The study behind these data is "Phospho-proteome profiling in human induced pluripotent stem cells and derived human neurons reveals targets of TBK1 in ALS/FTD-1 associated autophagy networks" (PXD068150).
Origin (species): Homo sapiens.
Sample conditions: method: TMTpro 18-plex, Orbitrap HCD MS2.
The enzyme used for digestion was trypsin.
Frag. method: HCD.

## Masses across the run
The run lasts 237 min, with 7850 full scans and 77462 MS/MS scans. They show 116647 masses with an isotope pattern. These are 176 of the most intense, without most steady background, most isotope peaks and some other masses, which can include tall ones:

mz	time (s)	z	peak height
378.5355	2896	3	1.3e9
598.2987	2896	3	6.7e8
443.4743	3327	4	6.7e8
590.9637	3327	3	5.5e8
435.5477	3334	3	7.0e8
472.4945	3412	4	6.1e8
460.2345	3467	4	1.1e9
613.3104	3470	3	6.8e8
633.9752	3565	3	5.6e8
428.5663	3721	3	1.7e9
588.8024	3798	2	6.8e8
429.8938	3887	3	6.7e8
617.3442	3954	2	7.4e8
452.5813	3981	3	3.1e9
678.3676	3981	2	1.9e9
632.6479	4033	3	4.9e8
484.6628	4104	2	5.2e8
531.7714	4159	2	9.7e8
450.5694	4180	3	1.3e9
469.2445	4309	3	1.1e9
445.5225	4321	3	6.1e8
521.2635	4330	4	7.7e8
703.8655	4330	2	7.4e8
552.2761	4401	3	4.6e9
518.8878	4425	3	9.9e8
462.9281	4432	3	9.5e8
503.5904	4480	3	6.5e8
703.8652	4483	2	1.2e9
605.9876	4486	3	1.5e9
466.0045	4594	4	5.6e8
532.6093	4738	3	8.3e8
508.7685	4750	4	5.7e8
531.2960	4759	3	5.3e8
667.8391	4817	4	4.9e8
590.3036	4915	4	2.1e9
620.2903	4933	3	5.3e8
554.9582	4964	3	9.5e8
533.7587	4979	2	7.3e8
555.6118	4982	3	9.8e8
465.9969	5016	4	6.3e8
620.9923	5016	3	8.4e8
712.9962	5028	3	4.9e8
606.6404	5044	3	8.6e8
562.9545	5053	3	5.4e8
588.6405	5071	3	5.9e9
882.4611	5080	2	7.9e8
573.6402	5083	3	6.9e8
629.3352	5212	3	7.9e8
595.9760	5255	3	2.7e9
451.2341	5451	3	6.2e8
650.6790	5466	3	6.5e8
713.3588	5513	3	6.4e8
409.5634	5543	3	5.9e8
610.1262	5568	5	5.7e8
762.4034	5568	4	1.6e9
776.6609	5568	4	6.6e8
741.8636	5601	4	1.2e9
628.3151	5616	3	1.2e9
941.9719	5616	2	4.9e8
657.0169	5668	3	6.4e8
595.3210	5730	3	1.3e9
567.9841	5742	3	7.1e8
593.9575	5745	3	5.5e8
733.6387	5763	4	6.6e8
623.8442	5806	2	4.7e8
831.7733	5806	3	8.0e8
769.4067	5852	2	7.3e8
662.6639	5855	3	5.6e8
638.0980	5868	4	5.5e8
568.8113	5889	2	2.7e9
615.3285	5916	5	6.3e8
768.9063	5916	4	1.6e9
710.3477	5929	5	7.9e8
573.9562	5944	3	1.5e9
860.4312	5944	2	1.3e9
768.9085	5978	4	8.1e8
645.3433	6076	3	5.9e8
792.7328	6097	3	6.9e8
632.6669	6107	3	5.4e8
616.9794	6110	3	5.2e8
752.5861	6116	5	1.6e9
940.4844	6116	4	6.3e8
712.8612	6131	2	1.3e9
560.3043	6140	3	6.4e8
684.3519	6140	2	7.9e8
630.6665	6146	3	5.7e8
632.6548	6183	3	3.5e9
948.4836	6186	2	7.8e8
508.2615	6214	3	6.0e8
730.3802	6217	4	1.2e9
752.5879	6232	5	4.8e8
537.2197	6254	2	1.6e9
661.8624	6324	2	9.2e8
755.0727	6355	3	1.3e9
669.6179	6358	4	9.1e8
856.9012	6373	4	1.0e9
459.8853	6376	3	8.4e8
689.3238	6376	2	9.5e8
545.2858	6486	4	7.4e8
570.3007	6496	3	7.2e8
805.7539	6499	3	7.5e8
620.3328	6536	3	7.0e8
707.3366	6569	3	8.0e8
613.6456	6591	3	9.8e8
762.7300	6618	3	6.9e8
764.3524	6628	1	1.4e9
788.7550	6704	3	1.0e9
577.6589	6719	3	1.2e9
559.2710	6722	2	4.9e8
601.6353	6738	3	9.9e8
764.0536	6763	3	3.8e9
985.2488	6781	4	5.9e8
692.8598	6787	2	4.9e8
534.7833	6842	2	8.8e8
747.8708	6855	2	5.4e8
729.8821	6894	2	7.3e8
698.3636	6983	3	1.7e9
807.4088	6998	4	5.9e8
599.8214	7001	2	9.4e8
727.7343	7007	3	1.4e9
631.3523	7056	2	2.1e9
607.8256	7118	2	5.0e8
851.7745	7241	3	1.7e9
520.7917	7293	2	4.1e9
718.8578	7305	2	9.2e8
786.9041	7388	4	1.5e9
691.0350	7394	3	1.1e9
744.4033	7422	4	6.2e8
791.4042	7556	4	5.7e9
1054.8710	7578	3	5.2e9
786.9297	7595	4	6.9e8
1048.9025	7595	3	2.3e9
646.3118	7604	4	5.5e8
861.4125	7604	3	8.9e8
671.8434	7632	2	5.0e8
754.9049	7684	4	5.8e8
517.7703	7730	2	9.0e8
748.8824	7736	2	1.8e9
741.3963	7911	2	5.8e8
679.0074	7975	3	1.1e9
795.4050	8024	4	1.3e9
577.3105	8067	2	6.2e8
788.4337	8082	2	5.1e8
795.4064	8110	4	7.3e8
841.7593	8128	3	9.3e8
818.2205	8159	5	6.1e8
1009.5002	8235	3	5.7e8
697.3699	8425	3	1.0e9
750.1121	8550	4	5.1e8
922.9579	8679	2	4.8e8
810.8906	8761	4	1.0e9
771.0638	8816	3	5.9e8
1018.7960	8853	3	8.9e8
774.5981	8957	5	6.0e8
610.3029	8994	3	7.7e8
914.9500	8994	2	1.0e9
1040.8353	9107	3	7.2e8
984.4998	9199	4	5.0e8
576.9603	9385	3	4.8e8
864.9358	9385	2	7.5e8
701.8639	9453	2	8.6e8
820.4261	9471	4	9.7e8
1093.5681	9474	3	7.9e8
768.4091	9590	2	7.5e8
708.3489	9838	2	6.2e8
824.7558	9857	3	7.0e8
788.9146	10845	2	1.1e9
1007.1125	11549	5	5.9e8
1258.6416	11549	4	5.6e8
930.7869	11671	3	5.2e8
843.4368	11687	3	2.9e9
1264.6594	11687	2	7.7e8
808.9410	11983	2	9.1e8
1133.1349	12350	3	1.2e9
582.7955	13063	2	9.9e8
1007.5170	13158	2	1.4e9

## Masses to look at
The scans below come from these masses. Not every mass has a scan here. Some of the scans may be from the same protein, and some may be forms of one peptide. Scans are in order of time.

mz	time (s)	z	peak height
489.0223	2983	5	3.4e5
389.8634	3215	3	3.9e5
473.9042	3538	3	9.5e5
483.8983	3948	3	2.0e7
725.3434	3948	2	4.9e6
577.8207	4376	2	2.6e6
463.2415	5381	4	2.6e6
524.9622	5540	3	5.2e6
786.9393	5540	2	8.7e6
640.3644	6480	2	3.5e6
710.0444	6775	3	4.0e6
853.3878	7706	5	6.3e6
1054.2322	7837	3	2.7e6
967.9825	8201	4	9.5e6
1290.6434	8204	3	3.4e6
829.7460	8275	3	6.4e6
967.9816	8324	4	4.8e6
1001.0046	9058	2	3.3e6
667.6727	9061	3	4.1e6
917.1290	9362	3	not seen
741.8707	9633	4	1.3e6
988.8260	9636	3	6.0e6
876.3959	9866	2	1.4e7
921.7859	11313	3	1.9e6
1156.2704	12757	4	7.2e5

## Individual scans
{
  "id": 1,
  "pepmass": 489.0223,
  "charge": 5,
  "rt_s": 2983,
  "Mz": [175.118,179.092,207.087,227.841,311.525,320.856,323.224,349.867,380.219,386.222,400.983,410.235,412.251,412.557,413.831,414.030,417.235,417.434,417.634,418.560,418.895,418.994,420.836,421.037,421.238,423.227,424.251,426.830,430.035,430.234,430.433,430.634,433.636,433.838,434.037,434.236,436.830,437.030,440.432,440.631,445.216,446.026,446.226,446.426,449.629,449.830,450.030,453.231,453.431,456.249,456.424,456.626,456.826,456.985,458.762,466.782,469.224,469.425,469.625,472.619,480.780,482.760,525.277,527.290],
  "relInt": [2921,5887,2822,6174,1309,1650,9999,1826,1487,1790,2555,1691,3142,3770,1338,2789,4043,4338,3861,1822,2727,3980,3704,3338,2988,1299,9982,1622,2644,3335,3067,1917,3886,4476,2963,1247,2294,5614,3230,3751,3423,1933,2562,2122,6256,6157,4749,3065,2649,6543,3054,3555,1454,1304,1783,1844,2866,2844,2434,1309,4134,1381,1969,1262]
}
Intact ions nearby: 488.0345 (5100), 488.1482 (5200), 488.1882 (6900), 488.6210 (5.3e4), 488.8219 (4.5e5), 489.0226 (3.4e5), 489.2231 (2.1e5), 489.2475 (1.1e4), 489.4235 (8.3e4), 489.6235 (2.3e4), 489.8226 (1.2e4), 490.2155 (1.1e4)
Fragment annotation: none
Peptide matches: unassigned

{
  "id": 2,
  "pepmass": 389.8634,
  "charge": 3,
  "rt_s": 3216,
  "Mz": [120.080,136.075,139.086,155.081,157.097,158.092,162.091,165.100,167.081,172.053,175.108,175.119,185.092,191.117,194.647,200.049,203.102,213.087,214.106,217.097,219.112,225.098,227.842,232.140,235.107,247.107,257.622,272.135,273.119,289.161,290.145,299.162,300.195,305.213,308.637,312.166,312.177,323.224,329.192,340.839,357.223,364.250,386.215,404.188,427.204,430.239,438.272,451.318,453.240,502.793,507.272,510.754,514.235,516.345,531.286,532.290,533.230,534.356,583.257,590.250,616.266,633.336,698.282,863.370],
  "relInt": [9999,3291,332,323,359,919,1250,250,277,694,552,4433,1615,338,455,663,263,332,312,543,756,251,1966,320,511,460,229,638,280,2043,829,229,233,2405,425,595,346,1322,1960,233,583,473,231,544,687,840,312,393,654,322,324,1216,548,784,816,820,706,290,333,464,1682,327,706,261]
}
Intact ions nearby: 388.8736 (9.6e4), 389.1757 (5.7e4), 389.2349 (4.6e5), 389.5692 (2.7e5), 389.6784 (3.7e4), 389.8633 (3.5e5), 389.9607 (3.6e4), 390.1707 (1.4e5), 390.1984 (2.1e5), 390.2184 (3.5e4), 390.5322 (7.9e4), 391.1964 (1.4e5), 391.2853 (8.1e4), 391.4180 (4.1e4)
Fragment annotation: 120.08 Imm-F; 158.09 y1-NH3; 175.12 y1; 214.11 y3^2; 257.62 y4^2; 272.14 y2-H2O; 273.12 y2-NH3; 290.15 y2; 305.21 cleaved tag; 427.20 y3; 514.24 y4; 583.26 y5-H2O; 698.28 y6-H2O
Peptide matches: {"[+304.2071]-FDSSHDR": "90%"}

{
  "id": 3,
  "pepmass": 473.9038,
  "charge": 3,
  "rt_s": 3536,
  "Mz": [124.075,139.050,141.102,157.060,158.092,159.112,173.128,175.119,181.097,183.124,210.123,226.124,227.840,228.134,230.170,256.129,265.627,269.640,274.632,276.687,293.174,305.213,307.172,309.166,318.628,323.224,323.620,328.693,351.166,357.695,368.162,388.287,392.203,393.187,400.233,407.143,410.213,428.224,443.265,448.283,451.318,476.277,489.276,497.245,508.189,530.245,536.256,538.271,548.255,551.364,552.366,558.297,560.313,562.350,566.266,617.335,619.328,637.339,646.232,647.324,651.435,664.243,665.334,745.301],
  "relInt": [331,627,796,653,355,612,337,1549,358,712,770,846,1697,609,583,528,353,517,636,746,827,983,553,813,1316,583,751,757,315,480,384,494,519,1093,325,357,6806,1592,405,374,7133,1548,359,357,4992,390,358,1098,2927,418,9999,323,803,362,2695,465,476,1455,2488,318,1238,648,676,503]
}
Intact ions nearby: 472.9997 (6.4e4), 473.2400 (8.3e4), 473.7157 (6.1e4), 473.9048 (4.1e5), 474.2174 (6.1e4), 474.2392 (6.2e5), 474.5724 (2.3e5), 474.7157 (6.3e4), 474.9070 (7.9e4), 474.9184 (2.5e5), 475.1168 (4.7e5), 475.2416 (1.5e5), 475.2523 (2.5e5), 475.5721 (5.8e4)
Fragment annotation: none
Peptide matches: none found

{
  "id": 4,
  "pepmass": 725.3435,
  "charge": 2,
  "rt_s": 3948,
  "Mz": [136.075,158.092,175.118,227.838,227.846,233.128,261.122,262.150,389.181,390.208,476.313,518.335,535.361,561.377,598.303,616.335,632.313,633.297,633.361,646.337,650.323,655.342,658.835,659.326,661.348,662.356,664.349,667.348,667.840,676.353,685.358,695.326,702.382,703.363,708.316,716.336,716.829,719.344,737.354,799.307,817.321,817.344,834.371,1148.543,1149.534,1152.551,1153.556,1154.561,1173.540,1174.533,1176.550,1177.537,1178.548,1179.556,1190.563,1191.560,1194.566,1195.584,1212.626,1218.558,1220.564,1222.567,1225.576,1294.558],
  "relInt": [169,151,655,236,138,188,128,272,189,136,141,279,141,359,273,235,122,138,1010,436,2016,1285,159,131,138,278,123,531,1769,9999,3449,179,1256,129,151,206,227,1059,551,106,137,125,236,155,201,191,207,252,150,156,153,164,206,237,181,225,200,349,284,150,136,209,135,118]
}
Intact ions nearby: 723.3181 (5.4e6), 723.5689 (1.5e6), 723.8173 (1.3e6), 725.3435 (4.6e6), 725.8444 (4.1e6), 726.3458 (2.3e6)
Fragment annotation: 136.08 Imm-Y; 158.09 y1-NH3; 175.12 y1; 233.13 internal PY-CO; 261.12 internal PY; 262.15 y2; 389.18 internal PYQ; 390.21 y3; 518.34 b2; 616.34 b3-NH3; 632.31 y5-H2O; 633.30 y5-NH3; 633.36 b3; 650.32 y5; 676.35 precursor-H3PO4^2; 702.38 b4-H3PO4; 716.34 precursor-H2O^2; 716.83 precursor-NH3^2; 719.34 y6-H3PO4; 799.31 y6-H2O; 817.32 y6; 834.37 y7-H3PO4
Peptide matches: {"[+304.2071]-GRDS[+79.9663]PYQSR": "99%"}

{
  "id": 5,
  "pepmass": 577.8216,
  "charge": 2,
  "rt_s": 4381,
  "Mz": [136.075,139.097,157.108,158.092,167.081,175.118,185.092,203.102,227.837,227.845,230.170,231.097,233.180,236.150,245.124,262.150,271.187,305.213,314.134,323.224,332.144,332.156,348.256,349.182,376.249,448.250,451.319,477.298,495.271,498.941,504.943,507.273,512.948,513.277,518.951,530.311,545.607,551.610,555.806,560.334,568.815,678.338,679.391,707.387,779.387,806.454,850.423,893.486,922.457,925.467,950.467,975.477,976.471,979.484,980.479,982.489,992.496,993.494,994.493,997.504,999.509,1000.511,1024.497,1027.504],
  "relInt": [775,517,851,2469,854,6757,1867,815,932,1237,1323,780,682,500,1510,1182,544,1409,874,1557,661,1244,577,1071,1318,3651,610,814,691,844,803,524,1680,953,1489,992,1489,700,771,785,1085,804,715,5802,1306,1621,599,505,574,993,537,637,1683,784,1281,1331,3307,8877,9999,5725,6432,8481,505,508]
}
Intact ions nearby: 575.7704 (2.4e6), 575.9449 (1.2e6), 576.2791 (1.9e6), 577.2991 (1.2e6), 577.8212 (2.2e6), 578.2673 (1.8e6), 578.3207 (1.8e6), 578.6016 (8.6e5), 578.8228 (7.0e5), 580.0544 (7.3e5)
Fragment annotation: 157.11 y1-H2O; 158.09 y1-NH3; 175.12 y1; 245.12 y2-NH3; 262.15 y2; 305.21 cleaved tag; 314.13 internal TTE-H2O; 332.14 internal TTE; 332.16 y3-NH3; 348.26 a1; 349.18 y3; 376.25 b1; 448.25 y4; 477.30 b2; 560.33 b3-H2O; 568.82 precursor-H2O^2; 678.34 y6; 679.39 a4; 707.39 b4; 779.39 y7; 806.45 b5; 893.49 b6
Peptide matches: {"[+304.2071]-ATTEVSSR": "99%"}

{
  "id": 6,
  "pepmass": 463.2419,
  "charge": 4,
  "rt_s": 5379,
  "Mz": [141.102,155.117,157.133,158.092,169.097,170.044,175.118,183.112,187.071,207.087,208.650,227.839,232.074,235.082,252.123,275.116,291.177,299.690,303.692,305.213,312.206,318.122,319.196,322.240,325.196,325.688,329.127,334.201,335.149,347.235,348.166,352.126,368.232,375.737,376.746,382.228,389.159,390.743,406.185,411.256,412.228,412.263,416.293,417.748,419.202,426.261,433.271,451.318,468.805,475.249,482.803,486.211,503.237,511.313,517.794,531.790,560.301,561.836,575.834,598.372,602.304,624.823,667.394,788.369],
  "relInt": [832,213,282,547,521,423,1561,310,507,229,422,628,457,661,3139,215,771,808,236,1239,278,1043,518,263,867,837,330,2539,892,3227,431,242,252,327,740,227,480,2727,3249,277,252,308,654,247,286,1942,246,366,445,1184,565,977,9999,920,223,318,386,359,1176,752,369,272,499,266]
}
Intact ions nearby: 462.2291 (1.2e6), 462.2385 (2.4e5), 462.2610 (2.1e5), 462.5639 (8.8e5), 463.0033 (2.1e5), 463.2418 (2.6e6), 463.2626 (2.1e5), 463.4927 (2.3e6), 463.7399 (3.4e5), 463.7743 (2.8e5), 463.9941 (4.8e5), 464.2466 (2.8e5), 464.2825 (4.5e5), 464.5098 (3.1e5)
Fragment annotation: 141.10 internal PA-CO; 158.09 y1-NH3; 169.10 internal PA; 175.12 y1; 187.07 internal GE; 232.07 internal AC[+57.0215]; 252.12 y4^2; 291.18 b2-NH3^2; 299.69 b2^2; 305.21 cleaved tag; 318.12 y2-NH3; 329.13 internal PAC[+57.0215]; 334.20 b3-H3PO4^2; 335.15 y2; 348.17 y12^4; 352.13 internal S[+79.9663]IA; 389.16 y3-NH3; 390.74 b4-H3PO4^2; 406.19 y3; 426.26 b5-H3PO4^2; 475.25 b5^2; 482.80 b6-H3PO4^2; 486.21 y4-NH3; 503.24 y4; 511.31 b7-H3PO4^2; 531.79 b6^2; 560.30 b7^2; 575.83 b8-H3PO4^2; 598.37 b2; 602.30 y5; 624.82 b8^2; 667.39 b3-H3PO4; 788.37 y7
Peptide matches: {"[+304.2071]-RHS[+79.9663]IAIGEVPAC[+57.0215]R": "99%"}

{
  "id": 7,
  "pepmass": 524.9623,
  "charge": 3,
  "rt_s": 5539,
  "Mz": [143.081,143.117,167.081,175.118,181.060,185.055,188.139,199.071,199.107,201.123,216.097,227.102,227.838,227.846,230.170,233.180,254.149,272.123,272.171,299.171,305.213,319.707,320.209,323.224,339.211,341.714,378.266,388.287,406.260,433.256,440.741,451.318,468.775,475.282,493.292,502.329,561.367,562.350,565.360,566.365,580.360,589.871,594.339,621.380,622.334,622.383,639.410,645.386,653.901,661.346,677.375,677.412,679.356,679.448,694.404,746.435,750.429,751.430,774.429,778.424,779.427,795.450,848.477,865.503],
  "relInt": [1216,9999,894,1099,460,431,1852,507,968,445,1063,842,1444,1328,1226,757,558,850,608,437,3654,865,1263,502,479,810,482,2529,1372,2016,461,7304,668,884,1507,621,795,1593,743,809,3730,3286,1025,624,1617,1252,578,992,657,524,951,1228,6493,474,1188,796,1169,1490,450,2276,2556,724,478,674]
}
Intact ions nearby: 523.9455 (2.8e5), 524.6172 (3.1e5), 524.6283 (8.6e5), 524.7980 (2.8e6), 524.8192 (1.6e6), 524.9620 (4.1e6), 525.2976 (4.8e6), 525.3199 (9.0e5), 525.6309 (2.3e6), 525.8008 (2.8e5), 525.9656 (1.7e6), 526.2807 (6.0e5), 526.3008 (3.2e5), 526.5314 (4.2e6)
Fragment annotation: 305.21 cleaved tag; 378.27 a1; 406.26 b1; 451.32 y1; 475.28 b2-H2O; 493.29 b2; 562.35 y2-H2O; 580.36 y2; 594.34 a3; 622.33 b3; 661.35 b4-H2O; 677.38 y3-NH3; 679.36 b4; 694.40 y3; 750.43 a5; 778.42 b5; 795.45 y4
Peptide matches: {"[+304.2071]-TSEGVTNEK[+304.2071]": "99%"}

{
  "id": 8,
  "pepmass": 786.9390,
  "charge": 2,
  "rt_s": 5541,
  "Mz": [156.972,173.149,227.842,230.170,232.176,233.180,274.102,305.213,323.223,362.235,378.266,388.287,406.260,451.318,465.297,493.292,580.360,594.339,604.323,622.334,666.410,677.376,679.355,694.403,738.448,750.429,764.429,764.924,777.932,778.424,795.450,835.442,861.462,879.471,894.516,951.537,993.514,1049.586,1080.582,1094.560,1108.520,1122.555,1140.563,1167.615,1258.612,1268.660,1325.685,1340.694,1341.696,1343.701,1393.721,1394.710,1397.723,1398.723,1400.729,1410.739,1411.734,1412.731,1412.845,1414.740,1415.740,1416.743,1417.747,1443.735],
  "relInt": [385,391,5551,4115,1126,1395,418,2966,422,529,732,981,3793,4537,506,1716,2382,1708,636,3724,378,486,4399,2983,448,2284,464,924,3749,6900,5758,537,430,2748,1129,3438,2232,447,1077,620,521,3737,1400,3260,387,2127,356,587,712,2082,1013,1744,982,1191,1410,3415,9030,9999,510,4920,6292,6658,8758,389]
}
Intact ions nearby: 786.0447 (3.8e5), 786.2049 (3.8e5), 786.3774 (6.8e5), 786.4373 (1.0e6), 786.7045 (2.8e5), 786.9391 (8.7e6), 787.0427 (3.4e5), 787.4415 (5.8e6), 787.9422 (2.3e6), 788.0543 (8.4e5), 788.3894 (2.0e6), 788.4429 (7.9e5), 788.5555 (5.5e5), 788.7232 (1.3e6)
The same neutral mass as scan 7, at another charge and at about the same time. Shared peaks include scan 7's b2, b3, b4, b5, y1, y2, y3 and y4.
Fragment annotation: 274.10 internal SEG; 305.21 cleaved tag; 378.27 a1; 406.26 b1; 451.32 y1; 465.30 a2; 493.29 b2; 580.36 y2; 594.34 a3; 604.32 b3-H2O; 622.33 b3; 677.38 y3-NH3; 679.36 b4; 694.40 y3; 750.43 a5; 777.93 precursor-H2O^2; 778.42 b5; 795.45 y4; 861.46 b6-H2O; 879.47 b6; 894.52 y5; 951.54 y6; 993.51 b7; 1080.58 y7; 1094.56 a8; 1122.56 b8; 1167.62 y8
Peptide matches: {"[+304.2071]-TSEGVTNEK[+304.2071]": "99%"}

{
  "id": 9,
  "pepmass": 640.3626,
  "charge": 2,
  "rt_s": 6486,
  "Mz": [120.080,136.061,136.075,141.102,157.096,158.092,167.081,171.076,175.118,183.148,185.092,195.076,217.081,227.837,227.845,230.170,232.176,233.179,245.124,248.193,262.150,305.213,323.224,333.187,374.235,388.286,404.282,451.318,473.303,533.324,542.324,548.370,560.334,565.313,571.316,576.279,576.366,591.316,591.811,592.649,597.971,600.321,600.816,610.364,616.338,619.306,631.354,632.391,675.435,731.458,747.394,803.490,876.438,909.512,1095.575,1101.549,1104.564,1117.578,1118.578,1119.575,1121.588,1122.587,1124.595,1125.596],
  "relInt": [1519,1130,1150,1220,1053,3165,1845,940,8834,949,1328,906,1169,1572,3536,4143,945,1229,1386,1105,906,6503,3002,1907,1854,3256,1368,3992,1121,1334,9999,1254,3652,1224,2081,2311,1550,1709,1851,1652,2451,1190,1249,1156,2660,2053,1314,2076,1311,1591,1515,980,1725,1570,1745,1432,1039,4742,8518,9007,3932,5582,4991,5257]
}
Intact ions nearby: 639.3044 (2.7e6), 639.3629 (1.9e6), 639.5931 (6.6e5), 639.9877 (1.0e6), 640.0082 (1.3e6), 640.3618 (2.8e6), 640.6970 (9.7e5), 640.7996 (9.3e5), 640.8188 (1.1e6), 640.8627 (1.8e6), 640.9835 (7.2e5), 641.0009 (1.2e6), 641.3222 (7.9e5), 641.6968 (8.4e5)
Fragment annotation: 158.09 y1-NH3; 175.12 y1; 245.12 y2-NH3; 262.15 y2; 305.21 cleaved tag; 333.19 y3; 404.28 b1; 533.32 b2; 631.35 precursor-H2O^2; 632.39 b3; 731.46 b4; 747.39 y7; 876.44 y8
Peptide matches: {"[+304.2071]-VEVVSEASR": "99%"}

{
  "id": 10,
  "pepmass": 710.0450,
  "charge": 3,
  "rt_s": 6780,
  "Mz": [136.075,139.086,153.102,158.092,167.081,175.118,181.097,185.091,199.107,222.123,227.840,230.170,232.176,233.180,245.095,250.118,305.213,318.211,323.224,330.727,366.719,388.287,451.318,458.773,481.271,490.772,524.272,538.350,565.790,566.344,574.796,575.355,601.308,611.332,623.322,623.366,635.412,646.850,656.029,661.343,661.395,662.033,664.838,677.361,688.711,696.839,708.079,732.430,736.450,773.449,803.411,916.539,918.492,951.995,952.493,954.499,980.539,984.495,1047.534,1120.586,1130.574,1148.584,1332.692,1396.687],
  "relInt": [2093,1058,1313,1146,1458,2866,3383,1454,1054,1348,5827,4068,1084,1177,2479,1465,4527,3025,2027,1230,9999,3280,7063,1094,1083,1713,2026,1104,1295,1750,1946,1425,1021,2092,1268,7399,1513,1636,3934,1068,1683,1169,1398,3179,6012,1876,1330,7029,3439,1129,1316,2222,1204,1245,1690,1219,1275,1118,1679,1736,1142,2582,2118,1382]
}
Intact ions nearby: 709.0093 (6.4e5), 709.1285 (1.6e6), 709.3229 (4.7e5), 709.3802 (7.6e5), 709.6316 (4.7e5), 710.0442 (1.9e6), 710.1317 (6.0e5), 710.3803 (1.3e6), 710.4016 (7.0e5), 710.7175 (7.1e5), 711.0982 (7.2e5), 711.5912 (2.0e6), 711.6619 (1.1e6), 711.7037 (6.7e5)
Fragment annotation: 305.21 cleaved tag; 366.72 b4^2; 451.32 y1; 458.77 y6-CH4SO^2; 490.77 y6^2; 524.27 b7^2; 565.79 b8-H2O^2; 566.34 y2; 574.80 b8^2; 623.32 b9^2; 623.37 y3; 688.71 precursor-CH4SO^3; 696.84 b10^2; 732.43 b4; 736.45 y4; 916.54 y6-CH4SO; 918.49 b6; 980.54 y6; 1047.53 b7; 1120.59 a8; 1130.57 b8-H2O; 1148.58 b8; 1332.69 y10-CH4SO; 1396.69 y10
Peptide matches: {"[+304.2071]-RVGN[+0.9840]GEETPM[+15.9949]IGDK[+304.2071]": "98%"}

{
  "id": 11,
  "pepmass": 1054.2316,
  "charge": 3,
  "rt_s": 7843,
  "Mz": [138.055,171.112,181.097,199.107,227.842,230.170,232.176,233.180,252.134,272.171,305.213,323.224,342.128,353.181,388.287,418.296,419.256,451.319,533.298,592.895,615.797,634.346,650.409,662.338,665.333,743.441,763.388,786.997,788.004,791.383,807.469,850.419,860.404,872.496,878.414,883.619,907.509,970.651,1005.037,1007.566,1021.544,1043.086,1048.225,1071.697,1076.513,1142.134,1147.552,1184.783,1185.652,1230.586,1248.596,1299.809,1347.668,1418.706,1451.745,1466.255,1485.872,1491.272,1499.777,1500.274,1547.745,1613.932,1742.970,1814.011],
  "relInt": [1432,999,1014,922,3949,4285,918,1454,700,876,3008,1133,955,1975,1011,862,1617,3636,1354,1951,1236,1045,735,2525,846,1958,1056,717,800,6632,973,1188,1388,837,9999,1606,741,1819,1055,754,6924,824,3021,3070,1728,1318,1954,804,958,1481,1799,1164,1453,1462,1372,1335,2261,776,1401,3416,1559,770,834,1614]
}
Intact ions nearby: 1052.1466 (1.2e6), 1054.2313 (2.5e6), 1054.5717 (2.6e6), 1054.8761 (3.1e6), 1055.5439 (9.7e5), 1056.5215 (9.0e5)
Fragment annotation: 171.11 internal VA; 181.10 internal PT-H2O; 199.11 internal PT; 305.21 cleaved tag; 419.26 b1; 451.32 y1; 533.30 b2; 592.90 y5^2; 634.35 a3; 650.41 y6^2; 662.34 b3; 743.44 y8^2; 763.39 a4; 791.38 b4; 807.47 y9^2; 850.42 a5; 860.40 b5-H2O; 878.41 b5; 883.62 y2; 907.51 y11^2; 970.65 y3; 1007.57 y13^2; 1043.09 y14^2; 1048.23 precursor-H2O^3; 1071.70 y4; 1076.51 b7; 1142.13 y16^2; 1147.55 b8; 1184.78 y5; 1185.65 y17^2; 1230.59 b9-H2O; 1248.60 b9; 1299.81 y6; 1347.67 b10; 1418.71 b11; 1485.87 y8; 1547.75 b12; 1613.93 y9; 1742.97 y10; 1814.01 y11
Peptide matches: {"[+304.2071]-NNEESPTATVAEQGEDITSK[+304.2071]K[+304.2071]": "99%"}

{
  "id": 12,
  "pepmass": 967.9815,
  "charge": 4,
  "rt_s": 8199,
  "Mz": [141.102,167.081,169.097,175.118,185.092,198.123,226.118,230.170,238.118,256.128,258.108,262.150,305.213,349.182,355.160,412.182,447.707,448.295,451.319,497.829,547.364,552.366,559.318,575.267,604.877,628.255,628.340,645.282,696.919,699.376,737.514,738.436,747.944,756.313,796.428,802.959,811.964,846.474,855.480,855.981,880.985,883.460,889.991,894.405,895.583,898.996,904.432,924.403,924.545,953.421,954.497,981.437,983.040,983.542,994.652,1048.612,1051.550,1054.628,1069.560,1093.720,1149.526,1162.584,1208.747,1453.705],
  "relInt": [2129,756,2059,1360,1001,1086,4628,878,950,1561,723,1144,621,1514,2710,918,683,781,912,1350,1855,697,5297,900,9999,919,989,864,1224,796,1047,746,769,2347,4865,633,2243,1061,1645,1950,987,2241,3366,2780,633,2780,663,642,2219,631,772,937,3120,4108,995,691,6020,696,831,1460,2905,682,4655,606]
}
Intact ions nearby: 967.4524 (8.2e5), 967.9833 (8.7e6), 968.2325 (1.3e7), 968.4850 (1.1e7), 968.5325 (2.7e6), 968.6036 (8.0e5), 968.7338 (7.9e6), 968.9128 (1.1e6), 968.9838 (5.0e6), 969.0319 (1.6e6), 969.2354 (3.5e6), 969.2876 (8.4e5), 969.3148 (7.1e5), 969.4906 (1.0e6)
Fragment annotation: 141.10 internal PA-CO; 167.08 internal PS-H2O; 169.10 internal PA; 175.12 y1; 185.09 internal PS; 198.12 internal PQ-CO; 226.12 internal PQ; 238.12 internal SPA-H2O; 256.13 internal SPA; 258.11 internal QE; 262.15 y2; 305.21 cleaved tag; 349.18 y3; 355.16 internal PQE; 412.18 internal PQEG; 447.71 y8^2; 448.30 b3^2; 497.83 b4^2; 547.36 b5^2; 559.32 y5; 575.27 y11^2; 604.88 b6^2; 628.26 internal PQEGSE; 628.34 y6-H3PO4; 696.92 b8^2; 699.38 y7-H3PO4; 737.51 b1; 738.44 b9-H2O^2; 796.43 y8-H3PO4; 802.96 b10-H2O^2; 811.96 b10^2; 846.47 b11-H2O^2; 855.48 b11^2; 855.98 b11^2 isotope; 883.46 y9-H3PO4; 889.99 b12-H2O^2; 894.41 y8; 895.58 b3; 899.00 b12^2; 954.50 y10-H3PO4; 981.44 y9; 983.04 b14^2; 983.54 b14^2 isotope; 994.65 b4; 1051.55 y11-H3PO4; 1093.72 b5; 1149.53 y11; 1208.75 b6
Peptide matches: {"[+304.2071]-K[+304.2071]ASVVDPSTESSPAPQEGSEQPASPAS[+79.9663]PLSSR": "99%"}

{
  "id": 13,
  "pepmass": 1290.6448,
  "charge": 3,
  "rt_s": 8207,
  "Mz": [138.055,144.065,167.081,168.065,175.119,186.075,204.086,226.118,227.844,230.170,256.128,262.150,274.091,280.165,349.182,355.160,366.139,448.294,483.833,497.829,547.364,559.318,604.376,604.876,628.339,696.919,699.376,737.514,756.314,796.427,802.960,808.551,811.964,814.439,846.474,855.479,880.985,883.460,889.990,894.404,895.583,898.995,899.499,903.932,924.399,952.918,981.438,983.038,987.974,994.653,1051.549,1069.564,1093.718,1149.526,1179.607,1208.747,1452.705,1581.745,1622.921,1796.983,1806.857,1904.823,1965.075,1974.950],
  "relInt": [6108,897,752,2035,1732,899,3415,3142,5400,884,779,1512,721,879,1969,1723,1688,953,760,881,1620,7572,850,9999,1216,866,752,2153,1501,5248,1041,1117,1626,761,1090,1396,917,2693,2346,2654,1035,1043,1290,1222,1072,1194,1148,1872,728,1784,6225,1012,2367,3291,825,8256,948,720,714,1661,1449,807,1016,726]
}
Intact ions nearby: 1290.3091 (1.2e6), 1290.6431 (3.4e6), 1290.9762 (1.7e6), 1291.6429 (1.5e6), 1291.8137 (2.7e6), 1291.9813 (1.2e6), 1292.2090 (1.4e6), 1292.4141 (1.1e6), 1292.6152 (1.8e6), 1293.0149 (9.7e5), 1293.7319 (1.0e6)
Fragment annotation: 175.12 y1; 226.12 internal PQ; 256.13 internal SPA; 262.15 y2; 280.17 y5^2; 349.18 y3; 355.16 internal PQE; 448.29 b3^2; 497.83 b4^2; 547.36 b5^2; 559.32 y5; 604.88 b6^2; 628.34 y6-H3PO4; 696.92 b8^2; 699.38 y7-H3PO4; 737.51 b1; 796.43 y8-H3PO4; 802.96 b10-H2O^2; 808.55 b2; 811.96 b10^2; 846.47 b11-H2O^2; 855.48 b11^2; 883.46 y9-H3PO4; 889.99 b12-H2O^2; 894.40 y8; 895.58 b3; 899.00 b12^2; 899.50 b12^2 isotope; 903.93 y18-H3PO4^2; 952.92 y18^2; 981.44 y9; 983.04 b14^2; 987.97 y20-H3PO4^2; 994.65 b4; 1051.55 y11-H3PO4; 1093.72 b5; 1149.53 y11; 1179.61 y12-H3PO4; 1208.75 b6; 1452.71 y15-H3PO4; 1581.75 y16-H3PO4; 1622.92 b10; 1796.98 b12; 1806.86 y18-H3PO4; 1904.82 y18; 1965.08 b14; 1974.95 y20-H3PO4
Peptide matches: {"[+304.2071]-K[+304.2071]ASVVDPSTESSPAPQEGSEQPASPAS[+79.9663]PLSSR isolated at M+1": "99%"}

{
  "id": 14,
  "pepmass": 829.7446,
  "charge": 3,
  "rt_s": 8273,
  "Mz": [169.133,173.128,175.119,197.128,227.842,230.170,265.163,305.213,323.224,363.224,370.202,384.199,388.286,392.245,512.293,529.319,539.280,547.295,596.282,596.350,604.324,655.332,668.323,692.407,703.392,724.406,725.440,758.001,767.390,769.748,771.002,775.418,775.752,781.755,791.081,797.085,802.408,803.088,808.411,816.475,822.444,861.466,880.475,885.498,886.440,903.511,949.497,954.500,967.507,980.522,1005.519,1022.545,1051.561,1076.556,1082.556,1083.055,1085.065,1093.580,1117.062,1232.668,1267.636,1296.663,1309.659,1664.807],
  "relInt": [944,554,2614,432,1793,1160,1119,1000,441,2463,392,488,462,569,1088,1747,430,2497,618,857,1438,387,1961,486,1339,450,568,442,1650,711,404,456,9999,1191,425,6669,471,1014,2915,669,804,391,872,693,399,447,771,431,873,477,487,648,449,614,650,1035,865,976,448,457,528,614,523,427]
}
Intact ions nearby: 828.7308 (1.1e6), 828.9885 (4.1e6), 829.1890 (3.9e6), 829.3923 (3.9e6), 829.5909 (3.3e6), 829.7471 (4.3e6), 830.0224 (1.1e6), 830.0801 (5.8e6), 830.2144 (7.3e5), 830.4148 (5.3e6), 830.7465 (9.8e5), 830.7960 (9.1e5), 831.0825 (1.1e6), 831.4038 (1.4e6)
Fragment annotation: 169.13 internal PV-CO; 175.12 y1; 197.13 internal PV; 265.16 y4^2; 305.21 cleaved tag; 363.22 y6^2; 392.25 b1; 512.29 y4-NH3; 529.32 y4; 539.28 b2; 547.30 y12-H3PO4^2; 596.28 y12^2; 604.32 b3-CH4SO; 655.33 y14-H3PO4^2; 668.32 b3; 703.39 b4-CH4SO; 725.44 y6; 767.39 b4; 797.09 precursor-H3PO4^3; 808.41 precursor-CH4SO^3; 816.48 b5-CH4SO; 861.47 y18-H3PO4^2; 880.48 b5; 903.51 b6-CH4SO; 949.50 b6-H2O; 967.51 b6; 1022.55 y11-H3PO4; 1093.58 y12-H3PO4; 1232.67 b9-CH4SO; 1296.66 b9; 1309.66 y14-H3PO4; 1664.81 b15-H3PO4
Peptide matches: {"[+304.2071]-SM[+15.9949]EVLSITDAGGGGS[+79.9663]PVPTRR": "99%"}

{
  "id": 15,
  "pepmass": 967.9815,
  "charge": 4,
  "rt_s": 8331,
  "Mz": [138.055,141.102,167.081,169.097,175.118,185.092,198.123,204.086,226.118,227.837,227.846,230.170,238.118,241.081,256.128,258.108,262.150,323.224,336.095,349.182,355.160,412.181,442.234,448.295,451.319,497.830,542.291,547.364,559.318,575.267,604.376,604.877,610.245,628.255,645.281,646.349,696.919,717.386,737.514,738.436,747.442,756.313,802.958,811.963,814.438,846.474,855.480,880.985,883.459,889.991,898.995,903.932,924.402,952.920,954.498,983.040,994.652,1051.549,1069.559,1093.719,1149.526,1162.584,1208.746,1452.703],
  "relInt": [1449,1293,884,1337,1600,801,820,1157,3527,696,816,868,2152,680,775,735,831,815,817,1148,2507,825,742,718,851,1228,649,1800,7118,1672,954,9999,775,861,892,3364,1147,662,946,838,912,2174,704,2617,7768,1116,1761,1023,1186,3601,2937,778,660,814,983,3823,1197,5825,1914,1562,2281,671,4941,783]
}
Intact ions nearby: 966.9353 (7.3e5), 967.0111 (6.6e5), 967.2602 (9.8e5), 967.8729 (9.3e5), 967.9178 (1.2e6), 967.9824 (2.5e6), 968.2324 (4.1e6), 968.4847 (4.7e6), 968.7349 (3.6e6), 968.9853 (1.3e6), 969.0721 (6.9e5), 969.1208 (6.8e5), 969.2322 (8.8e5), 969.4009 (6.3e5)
Same precursor as scan 12, but 2 min later. A modification may sit on another residue here, which would move the fragments between the two sites. Recurring here: that scan's b12^2, b14^2, y1, y2, y3, y5, y11 and y11^2.
Fragment annotation: 141.10 internal PA-CO; 167.08 internal PS-H2O; 169.10 internal PA; 175.12 y1; 185.09 internal PS; 198.12 internal PQ-CO; 226.12 internal PQ; 238.12 internal SPA-H2O; 256.13 internal SPA; 258.11 internal QE; 262.15 y2; 336.10 internal PAS[+79.9663]; 349.18 y3; 355.16 internal PQE; 412.18 internal PQEG; 442.23 y9-H3PO4^2; 448.30 b3^2; 497.83 b4^2; 542.29 y5-NH3; 547.36 b5^2; 559.32 y5; 575.27 y11^2; 604.88 b6^2; 628.26 internal PQEGSE; 646.35 y6; 696.92 b8^2; 717.39 y7; 737.51 b1; 738.44 b9-H2O^2; 747.44 b9^2; 802.96 b10-H2O^2; 811.96 b10^2; 814.44 y8; 846.47 b11-H2O^2; 855.48 b11^2; 883.46 y9-H3PO4; 889.99 b12-H2O^2; 899.00 b12^2; 903.93 y18-H3PO4^2; 952.92 y18^2; 954.50 y10-H3PO4; 983.04 b14^2; 994.65 b4; 1051.55 y11-H3PO4; 1093.72 b5; 1149.53 y11; 1208.75 b6; 1452.70 y15-H3PO4
Peptide matches: {"[+304.2071]-K[+304.2071]ASVVDPSTESSPAPQEGSEQPAS[+79.9663]PASPLSSR": "99%"}

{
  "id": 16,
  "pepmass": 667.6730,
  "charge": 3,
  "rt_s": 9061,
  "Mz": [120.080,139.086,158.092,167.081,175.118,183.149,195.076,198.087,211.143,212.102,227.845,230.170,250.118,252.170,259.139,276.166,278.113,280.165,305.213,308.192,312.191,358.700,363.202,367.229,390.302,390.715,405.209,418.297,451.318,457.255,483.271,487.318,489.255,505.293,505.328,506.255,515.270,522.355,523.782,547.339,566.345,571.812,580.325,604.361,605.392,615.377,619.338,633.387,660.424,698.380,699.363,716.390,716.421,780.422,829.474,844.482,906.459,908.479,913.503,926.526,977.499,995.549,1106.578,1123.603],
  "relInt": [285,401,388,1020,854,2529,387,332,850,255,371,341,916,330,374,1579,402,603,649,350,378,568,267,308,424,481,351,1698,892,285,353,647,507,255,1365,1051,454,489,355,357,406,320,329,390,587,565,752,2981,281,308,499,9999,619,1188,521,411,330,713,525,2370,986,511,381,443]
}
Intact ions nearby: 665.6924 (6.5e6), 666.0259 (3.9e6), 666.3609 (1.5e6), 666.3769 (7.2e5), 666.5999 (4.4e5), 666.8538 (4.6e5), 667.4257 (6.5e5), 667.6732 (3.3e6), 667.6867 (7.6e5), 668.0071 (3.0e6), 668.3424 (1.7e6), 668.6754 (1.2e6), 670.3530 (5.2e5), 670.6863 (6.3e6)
Fragment annotation: 158.09 y1-NH3; 175.12 y1; 183.15 internal PI-CO; 211.14 internal PI; 259.14 y2-NH3; 276.17 y2; 305.21 cleaved tag; 312.19 internal PLT; 358.70 y6^2; 390.30 a1; 405.21 y3; 418.30 b1; 487.32 b2-H2O; 505.33 b2; 506.26 y4; 605.39 a3; 615.38 b3-H2O; 619.34 y5; 633.39 b3; 698.38 y6-H2O; 699.36 y6-NH3; 716.39 y6; 716.42 b4-CH4SO; 780.42 b4; 829.47 y7; 844.48 b5-CH4SO; 908.48 b5; 926.53 y8; 977.50 b6-H3PO4; 995.55 y9-H3PO4; 1123.60 y10-H3PO4
Peptide matches: {"[+304.2071]-LSQM[+15.9949]QS[+79.9663]PIPLTETR": "99%"}

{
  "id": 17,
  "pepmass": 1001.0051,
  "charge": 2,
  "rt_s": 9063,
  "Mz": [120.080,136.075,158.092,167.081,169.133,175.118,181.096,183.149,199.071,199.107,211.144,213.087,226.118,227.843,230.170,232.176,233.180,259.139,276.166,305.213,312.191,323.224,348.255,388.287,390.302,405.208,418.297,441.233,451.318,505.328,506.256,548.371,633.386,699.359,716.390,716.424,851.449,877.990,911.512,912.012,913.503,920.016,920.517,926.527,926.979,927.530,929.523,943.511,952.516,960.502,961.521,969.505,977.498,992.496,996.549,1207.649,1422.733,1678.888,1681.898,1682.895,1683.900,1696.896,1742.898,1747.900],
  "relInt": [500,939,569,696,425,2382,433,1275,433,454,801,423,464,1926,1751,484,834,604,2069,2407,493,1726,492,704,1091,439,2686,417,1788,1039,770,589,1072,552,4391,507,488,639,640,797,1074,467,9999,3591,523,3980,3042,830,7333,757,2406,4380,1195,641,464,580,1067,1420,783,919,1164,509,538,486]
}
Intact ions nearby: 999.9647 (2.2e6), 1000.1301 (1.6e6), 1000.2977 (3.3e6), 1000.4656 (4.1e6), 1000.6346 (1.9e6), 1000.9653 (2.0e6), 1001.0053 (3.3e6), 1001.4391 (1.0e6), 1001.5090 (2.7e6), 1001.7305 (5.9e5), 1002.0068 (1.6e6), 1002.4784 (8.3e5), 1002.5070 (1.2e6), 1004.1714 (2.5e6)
The same neutral mass as scan 16, in a different charge state and at about the same time. Recurring here: scan 16's b2, b3, y1, y2, y3, y4, y6 and y8.
Fragment annotation: 158.09 y1-NH3; 175.12 y1; 259.14 y2-NH3; 276.17 y2; 305.21 cleaved tag; 312.19 internal PLT; 390.30 a1; 405.21 y3; 418.30 b1; 441.23 internal PLTE; 505.33 b2; 506.26 y4; 633.39 b3; 699.36 y6-NH3; 716.39 y6; 716.42 b4-CH4SO; 926.53 y8; 927.53 y8 isotope; 977.50 b6-H3PO4; 992.50 precursor-NH3^2
Peptide matches: {"[+304.2071]-LSQM[+15.9949]QS[+79.9663]PIPLTETR": "99%"}

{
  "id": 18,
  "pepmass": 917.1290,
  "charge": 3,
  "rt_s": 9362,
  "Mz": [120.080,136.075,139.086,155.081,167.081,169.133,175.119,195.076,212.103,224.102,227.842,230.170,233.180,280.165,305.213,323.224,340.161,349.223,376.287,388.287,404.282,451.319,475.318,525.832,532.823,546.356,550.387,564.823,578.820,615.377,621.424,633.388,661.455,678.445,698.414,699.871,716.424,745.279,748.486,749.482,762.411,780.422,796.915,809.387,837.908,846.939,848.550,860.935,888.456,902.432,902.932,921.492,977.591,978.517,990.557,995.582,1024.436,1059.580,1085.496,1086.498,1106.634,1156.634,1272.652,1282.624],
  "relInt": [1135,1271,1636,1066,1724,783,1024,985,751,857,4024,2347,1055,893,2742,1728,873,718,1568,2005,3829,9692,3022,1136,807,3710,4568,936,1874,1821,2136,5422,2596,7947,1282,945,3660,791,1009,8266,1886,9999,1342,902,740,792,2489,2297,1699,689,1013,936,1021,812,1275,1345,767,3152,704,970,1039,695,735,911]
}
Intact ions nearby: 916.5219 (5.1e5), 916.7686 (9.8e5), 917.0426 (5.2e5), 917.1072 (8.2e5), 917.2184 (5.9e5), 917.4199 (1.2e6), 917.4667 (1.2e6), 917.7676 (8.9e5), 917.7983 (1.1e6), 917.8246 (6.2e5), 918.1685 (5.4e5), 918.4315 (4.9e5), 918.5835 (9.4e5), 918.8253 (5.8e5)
Fragment annotation: 155.08 internal PG; 212.10 internal PGG; 305.21 cleaved tag; 340.16 internal PGGQ; 376.29 a1; 404.28 b1; 451.32 y1; 475.32 b2; 546.36 b3; 550.39 y2; 615.38 b4-H2O; 621.42 y3; 633.39 b4; 678.45 y4; 716.42 b5-CH4SO; 749.48 y5; 762.41 b5-H2O; 780.42 b5; 796.92 y13^2; 848.55 y6; 977.59 y7; 990.56 b7; 1059.58 b8-H3PO4; 1106.63 y8; 1156.63 b9-H3PO4
Peptide matches: {"[+304.2071]-VAASM[+15.9949]PLS[+79.9663]PGGQM[+15.9949]EEVAGAVK[+304.2071]": "99%"}

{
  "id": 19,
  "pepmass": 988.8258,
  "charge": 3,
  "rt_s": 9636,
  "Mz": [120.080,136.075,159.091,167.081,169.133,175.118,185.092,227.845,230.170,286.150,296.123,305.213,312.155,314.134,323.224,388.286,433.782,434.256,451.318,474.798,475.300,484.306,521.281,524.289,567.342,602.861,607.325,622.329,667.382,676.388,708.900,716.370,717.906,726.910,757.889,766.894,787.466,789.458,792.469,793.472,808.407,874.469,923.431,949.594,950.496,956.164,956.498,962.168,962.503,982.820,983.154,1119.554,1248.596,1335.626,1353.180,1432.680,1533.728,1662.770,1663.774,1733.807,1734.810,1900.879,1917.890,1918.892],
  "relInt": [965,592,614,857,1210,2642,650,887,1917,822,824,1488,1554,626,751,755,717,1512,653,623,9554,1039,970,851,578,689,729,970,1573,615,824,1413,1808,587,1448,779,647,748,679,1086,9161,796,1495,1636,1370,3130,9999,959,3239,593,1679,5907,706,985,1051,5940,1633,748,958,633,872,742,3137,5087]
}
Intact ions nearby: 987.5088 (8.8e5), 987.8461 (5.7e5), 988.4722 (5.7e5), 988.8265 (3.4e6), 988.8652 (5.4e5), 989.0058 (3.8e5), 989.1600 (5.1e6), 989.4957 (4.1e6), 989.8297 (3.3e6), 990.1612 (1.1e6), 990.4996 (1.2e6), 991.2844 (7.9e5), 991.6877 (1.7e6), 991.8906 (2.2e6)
Fragment annotation: 120.08 Imm-F; 159.09 Imm-W; 167.08 internal PS-H2O; 175.12 y1; 185.09 internal PS; 286.15 y2-NH3; 296.12 internal PSE-H2O; 305.21 cleaved tag; 312.16 internal PVD; 314.13 internal PSE; 433.78 b2^2; 434.26 b1; 475.30 b3-H3PO4^2; 521.28 y4; 524.29 b3^2; 567.34 b5-H3PO4^2; 602.86 b6-H3PO4^2; 607.33 b5-H2O^2; 622.33 y5; 667.38 b7-H3PO4^2; 716.37 b7^2; 717.91 b8-H3PO4^2; 757.89 b8-H2O^2; 766.89 b8^2; 808.41 y6; 874.47 b11-H3PO4^2; 923.43 y7; 949.59 b3-H3PO4; 956.16 precursor-H3PO4^3; 956.50 precursor-H3PO4^3 isotope; 982.82 precursor-H2O^3; 983.15 precursor-NH3^3; 1119.55 y9; 1248.60 y10; 1335.63 y11; 1432.68 y12; 1533.73 y13; 1662.77 y14; 1663.77 y14 isotope; 1733.81 y15; 1734.81 y15 isotope; 1900.88 y17-NH3; 1917.89 y17; 1918.89 y17 isotope
Peptide matches: {"[+304.2071]-EK[+304.2071]T[+79.9663]PSAETPSEPVDWTFAQR": "99%"}

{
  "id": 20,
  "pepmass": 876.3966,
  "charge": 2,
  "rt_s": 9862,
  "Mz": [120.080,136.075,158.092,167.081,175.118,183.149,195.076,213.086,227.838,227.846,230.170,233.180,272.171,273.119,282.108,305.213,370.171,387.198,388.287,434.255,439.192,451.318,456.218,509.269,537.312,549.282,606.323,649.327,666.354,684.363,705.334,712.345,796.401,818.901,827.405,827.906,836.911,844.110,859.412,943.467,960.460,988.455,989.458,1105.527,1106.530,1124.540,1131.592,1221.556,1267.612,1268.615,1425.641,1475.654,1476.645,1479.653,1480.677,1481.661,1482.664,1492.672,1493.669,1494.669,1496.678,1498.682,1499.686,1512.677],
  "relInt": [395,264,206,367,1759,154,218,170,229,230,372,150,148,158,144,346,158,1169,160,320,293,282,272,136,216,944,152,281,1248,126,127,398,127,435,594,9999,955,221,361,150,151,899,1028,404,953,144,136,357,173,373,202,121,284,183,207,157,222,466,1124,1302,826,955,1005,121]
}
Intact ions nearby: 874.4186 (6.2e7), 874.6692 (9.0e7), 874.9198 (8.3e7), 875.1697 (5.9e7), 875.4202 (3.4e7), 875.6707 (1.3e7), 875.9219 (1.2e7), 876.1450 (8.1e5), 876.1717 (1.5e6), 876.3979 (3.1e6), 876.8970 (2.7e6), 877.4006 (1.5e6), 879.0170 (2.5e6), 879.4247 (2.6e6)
Fragment annotation: 120.08 Imm-F; 136.08 Imm-Y; 158.09 y1-NH3; 175.12 y1; 273.12 y2-NH3; 305.21 cleaved tag; 370.17 y3-NH3; 387.20 y3; 434.26 b1; 456.22 y4-H3PO4; 549.28 b2; 666.35 y6-H3PO4; 712.35 b3; 827.41 precursor-H3PO4^2; 859.41 b4; 960.46 a5; 988.46 b5; 989.46 b5 isotope; 1105.53 y9-H3PO4; 1267.61 b8-H3PO4
Peptide matches: {"[+304.2071]-EDYFEPIS[+79.9663]PDR": "99%"}

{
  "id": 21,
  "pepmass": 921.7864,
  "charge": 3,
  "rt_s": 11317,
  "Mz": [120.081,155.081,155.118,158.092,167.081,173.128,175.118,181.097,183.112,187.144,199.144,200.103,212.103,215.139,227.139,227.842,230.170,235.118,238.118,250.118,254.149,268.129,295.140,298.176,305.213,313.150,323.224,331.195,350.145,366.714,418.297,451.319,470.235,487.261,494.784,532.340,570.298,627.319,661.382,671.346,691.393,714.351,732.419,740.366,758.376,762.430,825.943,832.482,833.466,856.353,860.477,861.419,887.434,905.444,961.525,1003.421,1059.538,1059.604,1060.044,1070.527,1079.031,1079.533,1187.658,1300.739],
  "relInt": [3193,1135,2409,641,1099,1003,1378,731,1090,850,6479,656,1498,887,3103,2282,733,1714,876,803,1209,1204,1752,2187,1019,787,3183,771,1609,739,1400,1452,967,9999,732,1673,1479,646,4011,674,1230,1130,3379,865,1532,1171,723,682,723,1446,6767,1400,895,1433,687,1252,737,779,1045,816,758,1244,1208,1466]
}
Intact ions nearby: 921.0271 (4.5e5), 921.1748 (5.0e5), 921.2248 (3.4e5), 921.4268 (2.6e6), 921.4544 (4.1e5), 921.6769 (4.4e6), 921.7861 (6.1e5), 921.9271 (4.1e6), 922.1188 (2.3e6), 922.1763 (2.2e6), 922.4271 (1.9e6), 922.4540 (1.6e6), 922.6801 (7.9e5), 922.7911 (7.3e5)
Fragment annotation: 215.14 y2-H2O; 305.21 cleaved tag; 418.30 b1; 532.34 b2; 661.38 b3; 732.42 b4; 832.48 a5; 860.48 b5; 1059.54 b17-H2O^2; 1060.04 b17-NH3^2
Peptide matches: {"[+304.2071]-LNEAQPSTIATSM[+15.9949]RDSLIDS[+79.9663]LT": "60%", "none of these": "40%"}

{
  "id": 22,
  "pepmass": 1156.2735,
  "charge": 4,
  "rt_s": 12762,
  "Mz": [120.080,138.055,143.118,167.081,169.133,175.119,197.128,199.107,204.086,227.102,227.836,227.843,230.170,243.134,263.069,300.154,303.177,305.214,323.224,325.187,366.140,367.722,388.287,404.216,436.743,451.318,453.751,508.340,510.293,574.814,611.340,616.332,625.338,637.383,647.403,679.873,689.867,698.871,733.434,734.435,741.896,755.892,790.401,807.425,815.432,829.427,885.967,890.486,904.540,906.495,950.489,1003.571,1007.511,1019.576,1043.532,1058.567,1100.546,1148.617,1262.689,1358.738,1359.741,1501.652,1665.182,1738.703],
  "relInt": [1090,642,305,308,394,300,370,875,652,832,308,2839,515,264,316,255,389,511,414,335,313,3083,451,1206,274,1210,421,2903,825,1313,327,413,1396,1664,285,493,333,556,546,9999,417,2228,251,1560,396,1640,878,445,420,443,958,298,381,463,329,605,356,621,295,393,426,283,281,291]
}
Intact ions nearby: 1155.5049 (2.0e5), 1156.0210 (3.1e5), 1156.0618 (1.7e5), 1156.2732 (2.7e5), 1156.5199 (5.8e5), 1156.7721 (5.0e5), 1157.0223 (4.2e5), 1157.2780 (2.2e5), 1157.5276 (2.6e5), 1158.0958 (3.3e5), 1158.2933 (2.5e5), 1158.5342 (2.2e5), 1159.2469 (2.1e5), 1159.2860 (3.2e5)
Fragment annotation: none
Peptide matches: not identified

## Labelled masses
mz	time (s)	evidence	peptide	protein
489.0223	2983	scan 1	no label	-
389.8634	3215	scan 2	[+304.2071]-FDSSHDR	FKBP5
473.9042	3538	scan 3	no label	-
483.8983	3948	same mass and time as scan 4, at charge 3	[+304.2071]-GRDS[+79.9663]PYQSR	SRSF9
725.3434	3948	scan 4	[+304.2071]-GRDS[+79.9663]PYQSR	SRSF9
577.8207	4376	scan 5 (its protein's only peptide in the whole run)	[+304.2071]-ATTEVSSR	MAD2L1BP (rests on one peptide)
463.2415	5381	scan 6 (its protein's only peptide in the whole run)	[+304.2071]-RHS[+79.9663]IAIGEVPAC[+57.0215]R	DEPDC1B (rests on one peptide)
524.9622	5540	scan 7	[+304.2071]-TSEGVTNEK[+304.2071]	FKBP5
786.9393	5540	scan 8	[+304.2071]-TSEGVTNEK[+304.2071]	FKBP5
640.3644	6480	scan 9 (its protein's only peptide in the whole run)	[+304.2071]-VEVVSEASR	OSBPL1A (rests on one peptide)
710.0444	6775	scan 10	[+304.2071]-RVGN[+0.9840]GEETPM[+15.9949]IGDK[+304.2071]	FKBP5
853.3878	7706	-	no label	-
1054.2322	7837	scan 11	[+304.2071]-NNEESPTATVAEQGEDITSK[+304.2071]K[+304.2071]	FKBP5
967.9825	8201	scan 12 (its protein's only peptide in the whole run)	[+304.2071]-K[+304.2071]ASVVDPSTESSPAPQEGSEQPASPAS[+79.9663]PLSSR	TBC1D9B (rests on one peptide)
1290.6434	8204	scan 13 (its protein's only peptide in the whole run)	[+304.2071]-K[+304.2071]ASVVDPSTESSPAPQEGSEQPASPAS[+79.9663]PLSSR isolated at M+1	TBC1D9B (rests on one peptide)
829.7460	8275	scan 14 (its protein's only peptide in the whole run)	[+304.2071]-SM[+15.9949]EVLSITDAGGGGS[+79.9663]PVPTRR	BRSK1 (rests on one peptide)
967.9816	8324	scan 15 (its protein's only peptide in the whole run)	[+304.2071]-K[+304.2071]ASVVDPSTESSPAPQEGSEQPAS[+79.9663]PASPLSSR	TBC1D9B (rests on one peptide)
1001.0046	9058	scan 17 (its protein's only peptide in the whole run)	[+304.2071]-LSQM[+15.9949]QS[+79.9663]PIPLTETR	CTU2 (rests on one peptide)
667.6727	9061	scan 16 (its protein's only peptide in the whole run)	[+304.2071]-LSQM[+15.9949]QS[+79.9663]PIPLTETR	CTU2 (rests on one peptide)
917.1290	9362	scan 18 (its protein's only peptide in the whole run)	[+304.2071]-VAASM[+15.9949]PLS[+79.9663]PGGQM[+15.9949]EEVAGAVK[+304.2071]	KMT2B (rests on one peptide)
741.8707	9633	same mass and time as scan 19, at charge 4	[+304.2071]-EK[+304.2071]T[+79.9663]PSAETPSEPVDWTFAQR	KIF1B
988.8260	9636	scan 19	[+304.2071]-EK[+304.2071]T[+79.9663]PSAETPSEPVDWTFAQR	KIF1B
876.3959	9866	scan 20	[+304.2071]-EDYFEPIS[+79.9663]PDR	VIRMA
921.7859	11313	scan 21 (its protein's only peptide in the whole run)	[+304.2071]-LNEAQPSTIATSM[+15.9949]RDSLIDS[+79.9663]LT (uncertain)	EIF6, if the peptide is right (rests on one peptide)
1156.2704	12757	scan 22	no label	-

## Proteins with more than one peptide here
- Scans 2, 7, 8, 10 and 11: 4 peptides of Peptidyl-prolyl cis-trans isomerase FKBP5 (FKBP5, Q13451). These scans cover residues 9-29, 39-52, 67-73 and 433-441 of its 457 residues.